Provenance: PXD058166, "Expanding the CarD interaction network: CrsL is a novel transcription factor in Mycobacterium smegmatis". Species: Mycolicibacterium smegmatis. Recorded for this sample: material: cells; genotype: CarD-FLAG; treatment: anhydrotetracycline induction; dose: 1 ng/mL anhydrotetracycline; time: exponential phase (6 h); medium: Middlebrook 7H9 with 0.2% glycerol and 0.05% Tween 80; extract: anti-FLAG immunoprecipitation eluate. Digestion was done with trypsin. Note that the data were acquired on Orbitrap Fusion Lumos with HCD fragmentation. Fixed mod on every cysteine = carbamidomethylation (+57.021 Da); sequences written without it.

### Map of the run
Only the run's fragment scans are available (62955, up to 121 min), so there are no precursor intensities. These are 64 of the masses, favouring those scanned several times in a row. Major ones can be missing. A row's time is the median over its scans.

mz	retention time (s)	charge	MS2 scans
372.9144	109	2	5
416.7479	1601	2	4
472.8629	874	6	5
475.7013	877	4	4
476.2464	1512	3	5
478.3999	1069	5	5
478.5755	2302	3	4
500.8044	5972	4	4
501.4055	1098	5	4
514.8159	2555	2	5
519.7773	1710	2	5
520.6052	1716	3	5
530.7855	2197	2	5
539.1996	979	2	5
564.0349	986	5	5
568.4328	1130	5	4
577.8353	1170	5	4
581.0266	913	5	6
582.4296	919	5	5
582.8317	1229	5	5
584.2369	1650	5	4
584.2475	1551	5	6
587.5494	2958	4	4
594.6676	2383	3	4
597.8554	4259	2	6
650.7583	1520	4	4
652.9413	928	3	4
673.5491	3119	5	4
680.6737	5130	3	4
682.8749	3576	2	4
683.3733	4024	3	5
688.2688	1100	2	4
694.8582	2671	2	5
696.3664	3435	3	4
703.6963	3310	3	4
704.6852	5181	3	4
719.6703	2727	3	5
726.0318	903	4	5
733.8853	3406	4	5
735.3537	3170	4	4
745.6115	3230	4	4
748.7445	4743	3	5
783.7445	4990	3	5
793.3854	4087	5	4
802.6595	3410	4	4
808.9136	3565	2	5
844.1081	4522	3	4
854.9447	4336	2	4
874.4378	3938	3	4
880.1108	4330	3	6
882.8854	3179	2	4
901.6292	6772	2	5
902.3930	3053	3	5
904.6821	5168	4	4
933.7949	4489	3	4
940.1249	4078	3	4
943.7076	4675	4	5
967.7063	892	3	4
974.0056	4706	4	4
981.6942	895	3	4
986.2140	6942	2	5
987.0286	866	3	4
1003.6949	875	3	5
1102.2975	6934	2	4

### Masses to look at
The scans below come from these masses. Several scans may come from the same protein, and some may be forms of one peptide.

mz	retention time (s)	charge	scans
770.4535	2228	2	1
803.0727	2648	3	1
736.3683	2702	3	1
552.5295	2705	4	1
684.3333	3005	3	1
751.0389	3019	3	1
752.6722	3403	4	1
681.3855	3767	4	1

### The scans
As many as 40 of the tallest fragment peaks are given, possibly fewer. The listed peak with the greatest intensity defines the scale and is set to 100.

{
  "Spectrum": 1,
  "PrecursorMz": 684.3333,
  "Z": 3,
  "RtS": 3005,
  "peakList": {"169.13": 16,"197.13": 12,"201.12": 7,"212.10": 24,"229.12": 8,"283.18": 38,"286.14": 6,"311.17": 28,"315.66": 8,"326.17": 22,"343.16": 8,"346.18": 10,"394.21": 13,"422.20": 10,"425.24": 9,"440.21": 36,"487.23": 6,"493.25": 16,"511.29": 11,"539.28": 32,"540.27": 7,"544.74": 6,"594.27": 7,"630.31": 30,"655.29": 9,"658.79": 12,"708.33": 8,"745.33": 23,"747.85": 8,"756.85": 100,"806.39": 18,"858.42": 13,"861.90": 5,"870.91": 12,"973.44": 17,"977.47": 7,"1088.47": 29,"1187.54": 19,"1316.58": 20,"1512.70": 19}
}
Best match: PGGVEVPVEVDDIDHFGNR
Probability correct: 0.99
Assigned peaks: 169.13: int VP-CO; 197.13: int VP; 201.12: int VE-CO; 212.10: b3+; 229.12: int VE; 283.18: a4+; 286.14: int GVE; 311.17: b4+; 315.66: y5++; 326.17: int EVP; 343.16: int GGVE; 346.18: y3+; 422.20: b5-H2O+; 425.24: int VEVP; 440.21: b5+; 487.23: y8++; 493.25: y4+; 511.29: a6+; 539.28: b6+; 544.74: y9++; 594.27: y10++; 630.31: y5+; 655.29: int PVEVDD; 658.79: y11++; 708.33: y12++; 745.33: y6+; 747.85: y13-H2O++; 756.85: y13++; 806.39: y14++; 858.42: y7+; 861.90: y15-H2O++; 870.91: y15++; 973.44: y8+; 977.47: y18++; 1088.47: y9+; 1187.54: y10+; 1316.58: y11+; 1512.70: y13+

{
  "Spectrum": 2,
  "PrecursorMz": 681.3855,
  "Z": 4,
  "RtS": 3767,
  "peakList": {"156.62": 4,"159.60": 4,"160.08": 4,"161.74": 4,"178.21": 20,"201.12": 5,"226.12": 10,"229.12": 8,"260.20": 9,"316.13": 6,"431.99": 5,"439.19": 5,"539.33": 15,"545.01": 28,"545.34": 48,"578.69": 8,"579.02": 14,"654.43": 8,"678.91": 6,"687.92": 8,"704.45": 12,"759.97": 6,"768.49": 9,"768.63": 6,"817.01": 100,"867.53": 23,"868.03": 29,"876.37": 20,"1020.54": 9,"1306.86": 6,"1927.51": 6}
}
Best match: MTTQDVEAITPQTLINIRPVVAAIK
Probability correct: 0.90
Assigned peaks: 201.12: int VE-CO; 226.12: int PQ; 229.12: int VE; 260.20: y2+; 316.13: b3-H2O+; 545.01: y15+++; 545.34: y15+++ iso1; 578.69: y16+++; 579.02: y16+++ iso1; 704.45: y13++; 759.97: y14-NH3++; 768.49: y14++; 817.01: y15++; 867.53: y16++; 868.03: y16++ iso1; 876.37: b8+; 1306.86: y12+

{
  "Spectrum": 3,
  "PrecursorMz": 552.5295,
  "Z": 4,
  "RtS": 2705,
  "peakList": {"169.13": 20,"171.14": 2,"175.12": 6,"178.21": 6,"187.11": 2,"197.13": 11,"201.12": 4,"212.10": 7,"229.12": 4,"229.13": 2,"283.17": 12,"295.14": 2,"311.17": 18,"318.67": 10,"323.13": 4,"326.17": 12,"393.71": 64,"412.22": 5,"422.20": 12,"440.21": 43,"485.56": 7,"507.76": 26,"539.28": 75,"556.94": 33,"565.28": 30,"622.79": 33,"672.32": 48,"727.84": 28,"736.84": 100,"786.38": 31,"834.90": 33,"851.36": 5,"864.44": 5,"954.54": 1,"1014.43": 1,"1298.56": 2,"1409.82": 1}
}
Relative to scan 1, this peptide measures about 156.11 Da heavier. Recurring here: that scan's b3+, b4+, b5+ and b6+. Shifted by that mass, divided by the ion's charge: that scan's y5++ to 393.71 (y6++ here), y8++ to 565.28 (y9++ here), y9++ to 622.79 (y10++ here), y10++ to 672.32 (y11++ here), y11++ to 736.84 (y12++ here).
Best match: PGGVEVPVEVDDIDHFGNRR
Probability correct: 0.90
Assigned peaks: 169.13: int VP-CO; 175.12: y1+; 197.13: int VP; 201.12: int VE-CO; 212.10: b3+; 229.12: int VE; 283.17: a4+; 311.17: b4+; 326.17: int EVP; 393.71: y6++; 412.22: a5+; 422.20: b5-H2O+; 440.21: b5+; 507.76: y8++; 539.28: b6+; 556.94: y14+++; 565.28: y9++; 622.79: y10++; 672.32: y11++; 727.84: y12-H2O++; 736.84: y12++; 786.38: y13++; 834.90: y14++; 864.44: b9+

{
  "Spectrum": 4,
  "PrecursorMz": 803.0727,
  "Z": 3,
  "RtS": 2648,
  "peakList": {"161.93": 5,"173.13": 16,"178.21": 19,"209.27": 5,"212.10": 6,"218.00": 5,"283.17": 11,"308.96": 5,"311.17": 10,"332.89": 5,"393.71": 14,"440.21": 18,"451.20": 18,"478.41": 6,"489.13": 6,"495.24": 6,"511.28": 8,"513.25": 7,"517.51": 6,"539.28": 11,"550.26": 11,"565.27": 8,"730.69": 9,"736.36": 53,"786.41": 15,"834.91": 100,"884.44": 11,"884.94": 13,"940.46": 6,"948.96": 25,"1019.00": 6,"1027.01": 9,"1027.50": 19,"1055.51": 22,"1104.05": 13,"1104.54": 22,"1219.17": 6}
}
Relative to scan 3, the neutral mass is about 200.11 Da heavier. The peaks in common include scan 3's y6++, y9++ and y14++. Shifted by that mass: scan 3's b4+ to 511.28 (b6+ here).
Best match: TVPGGVEVPVEVDDIDHFGNRR
Probability correct: 0.90
Assigned peaks: 173.13: a2+; 212.10: int PGG; 311.17: int VPGG; 393.71: y6++; 440.21: int PGGVE; 511.28: b6+; 539.28: int PGGVEV; 565.27: y9++; 736.36: y20+++; 786.41: y6+; 834.91: y14++; 884.44: y15++; 884.94: y15++ iso1; 940.46: y16-NH3++; 948.96: y16++; 1027.01: y18++; 1027.50: y18++ iso1; 1055.51: y19++; 1104.05: y20++; 1104.54: y20++ iso1

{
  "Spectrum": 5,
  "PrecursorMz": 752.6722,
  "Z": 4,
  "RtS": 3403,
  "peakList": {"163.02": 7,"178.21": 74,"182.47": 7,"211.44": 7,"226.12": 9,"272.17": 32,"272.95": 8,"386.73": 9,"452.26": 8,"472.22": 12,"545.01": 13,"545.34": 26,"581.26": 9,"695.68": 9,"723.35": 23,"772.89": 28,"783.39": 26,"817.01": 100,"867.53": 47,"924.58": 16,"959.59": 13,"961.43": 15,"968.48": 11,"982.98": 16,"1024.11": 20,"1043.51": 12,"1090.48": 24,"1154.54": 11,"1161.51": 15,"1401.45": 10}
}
Compared with scan 2, this peptide measures about 285.15 Da heavier. The peaks in common include that scan's y15++, y15+++ and y16++. Shifted by that mass: scan 2's b8+ to 1161.51 (b10+ here).
Best match: ERMTTQDVEAITPQTLINIRPVVAAIK
Probability correct: 0.60
Other contenders: other, probability 0.40
Assigned peaks: 226.12: int PQ; 472.22: b8-H2O++; 545.01: y15+++; 581.26: b10++; 817.01: y15++; 867.53: y16++; 959.59: y18++; 961.43: b8+; 1024.11: y19++; 1090.48: b9+; 1161.51: b10+

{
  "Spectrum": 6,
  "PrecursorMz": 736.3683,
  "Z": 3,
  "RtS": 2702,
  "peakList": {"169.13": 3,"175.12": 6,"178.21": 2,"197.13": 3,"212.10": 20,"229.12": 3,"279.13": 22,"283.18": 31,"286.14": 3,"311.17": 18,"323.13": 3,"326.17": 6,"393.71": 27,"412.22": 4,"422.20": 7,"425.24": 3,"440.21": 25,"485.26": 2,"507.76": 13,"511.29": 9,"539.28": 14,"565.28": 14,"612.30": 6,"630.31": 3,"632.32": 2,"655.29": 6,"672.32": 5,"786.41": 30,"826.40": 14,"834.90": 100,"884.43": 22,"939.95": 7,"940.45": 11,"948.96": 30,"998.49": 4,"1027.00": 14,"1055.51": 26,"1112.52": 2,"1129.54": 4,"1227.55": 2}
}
The same neutral mass as scan 3, at another charge and at about the same time. Recurring here: that scan's b5+, b6+, y1+, y6++, y8++, y9++, y11++ and y14++.
Best match: PGGVEVPVEVDDIDHFGNRR
Probability correct: 0.99
Assigned peaks: 169.13: int VP-CO; 175.12: y1+; 197.13: int VP; 212.10: b3+; 229.12: int VE; 283.18: a4+; 286.14: int GVE; 311.17: b4+; 326.17: int EVP; 393.71: y6++; 412.22: a5+; 422.20: b5-H2O+; 425.24: int VEVP; 440.21: b5+; 485.26: y4-NH3+; 507.76: y8++; 511.29: a6+; 539.28: b6+; 565.28: y9++; 632.32: y5-NH3+; 655.29: int PVEVDD; 672.32: y11++; 786.41: y6+; 826.40: y14-NH3++; 834.90: y14++; 884.43: y15++; 939.95: y16-H2O++; 940.45: y16-NH3++; 948.96: y16++; 998.49: y17++; 1027.00: y18++; 1055.51: y19++; 1112.52: y9-NH3+; 1129.54: y9+; 1227.55: y10-NH3+

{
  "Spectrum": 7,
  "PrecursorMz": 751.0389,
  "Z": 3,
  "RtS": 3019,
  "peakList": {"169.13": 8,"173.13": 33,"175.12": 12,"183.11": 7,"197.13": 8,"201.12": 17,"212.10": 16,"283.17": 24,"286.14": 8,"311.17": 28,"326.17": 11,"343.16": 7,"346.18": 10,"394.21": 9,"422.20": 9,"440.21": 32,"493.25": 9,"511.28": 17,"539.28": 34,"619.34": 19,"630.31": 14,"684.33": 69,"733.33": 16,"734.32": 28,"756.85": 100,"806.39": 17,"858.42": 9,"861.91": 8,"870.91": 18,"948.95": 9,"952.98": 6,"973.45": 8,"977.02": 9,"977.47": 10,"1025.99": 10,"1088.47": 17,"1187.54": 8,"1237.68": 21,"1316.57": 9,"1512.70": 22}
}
Compared with scan 4, the neutral mass is about 156.10 Da lighter. The peaks in common include that scan's b6+. Shifted by that mass, divided by the ion's charge: that scan's y6+ to 630.31 (y5+ here), y14++ to 756.85 (y13++ here), y15++ to 806.39 (y14++ here), y16++ to 870.91 (y15++ here), y18++ to 948.95 (y17++ here).
Best match: TVPGGVEVPVEVDDIDHFGNR
Probability correct: 0.99
Assigned peaks: 169.13: int VP-CO; 173.13: a2+; 175.12: y1+; 183.11: b2-H2O+; 197.13: int VP; 201.12: b2+; 212.10: int PGG; 286.14: int GVE; 311.17: int VPGG; 326.17: int EVP; 343.16: int GGVE; 346.18: y3+; 394.21: b5-H2O+; 440.21: int PGGVE; 493.25: y4+; 511.28: b6+; 539.28: int PGGVEV; 630.31: y5+; 684.33: y19+++; 756.85: y13++; 806.39: y14++; 858.42: y7+; 861.91: y15-H2O++; 870.91: y15++; 948.95: y17++; 973.45: y8+; 977.47: y18++; 1025.99: y19++; 1088.47: y9+; 1187.54: y10+; 1316.57: y11+; 1512.70: y13+

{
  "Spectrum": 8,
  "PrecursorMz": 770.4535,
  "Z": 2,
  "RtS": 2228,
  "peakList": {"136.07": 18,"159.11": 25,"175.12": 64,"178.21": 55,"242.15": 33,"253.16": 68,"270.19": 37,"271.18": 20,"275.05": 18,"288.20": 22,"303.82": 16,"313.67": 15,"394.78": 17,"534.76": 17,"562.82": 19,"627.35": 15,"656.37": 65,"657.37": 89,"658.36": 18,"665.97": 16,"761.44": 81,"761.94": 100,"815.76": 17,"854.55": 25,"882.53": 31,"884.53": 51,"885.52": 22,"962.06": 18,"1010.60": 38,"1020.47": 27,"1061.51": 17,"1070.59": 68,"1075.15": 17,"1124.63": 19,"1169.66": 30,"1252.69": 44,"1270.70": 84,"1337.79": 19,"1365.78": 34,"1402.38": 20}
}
Best match: LRTVGELIQNQIR
Probability correct: 0.99
Assigned peaks: 175.12: y1+; 242.15: int IQ; 253.16: b2-NH3+; 270.19: b2+; 271.18: y2-NH3+; 288.20: y2+; 562.82: b10++; 656.37: b6+; 658.36: y5+; 761.44: precursor-H2O++; 761.94: precursor-NH3++; 882.53: b8+; 884.53: y7+; 1010.60: b9+; 1070.59: y9+; 1124.63: b10+; 1169.66: y10+; 1252.69: b11+; 1270.70: y11+; 1365.78: b12+

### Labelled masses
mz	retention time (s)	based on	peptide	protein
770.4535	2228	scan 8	LRTVGELIQNQIR	rpoB
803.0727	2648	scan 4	TVPGGVEVPVEVDDIDHFGNRR	rpoB
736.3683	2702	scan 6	PGGVEVPVEVDDIDHFGNRR	rpoB
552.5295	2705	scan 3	PGGVEVPVEVDDIDHFGNRR	rpoB
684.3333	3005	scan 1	PGGVEVPVEVDDIDHFGNR	rpoB
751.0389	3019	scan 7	TVPGGVEVPVEVDDIDHFGNR	rpoB
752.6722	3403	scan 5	ERMTTQDVEAITPQTLINIRPVVAAIK (uncertain)	rpoB, if the peptide is right
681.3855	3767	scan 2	MTTQDVEAITPQTLINIRPVVAAIK	rpoB

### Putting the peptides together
- Scans 1, 2, 3, 4, 6, 7 and 8: 6 peptides of DNA-directed RNA polymerase subunit beta (rpoB, P60281). These scans cover residues 347-381 and 395-419 of its 1169 residues. Scan 5 may belong here too.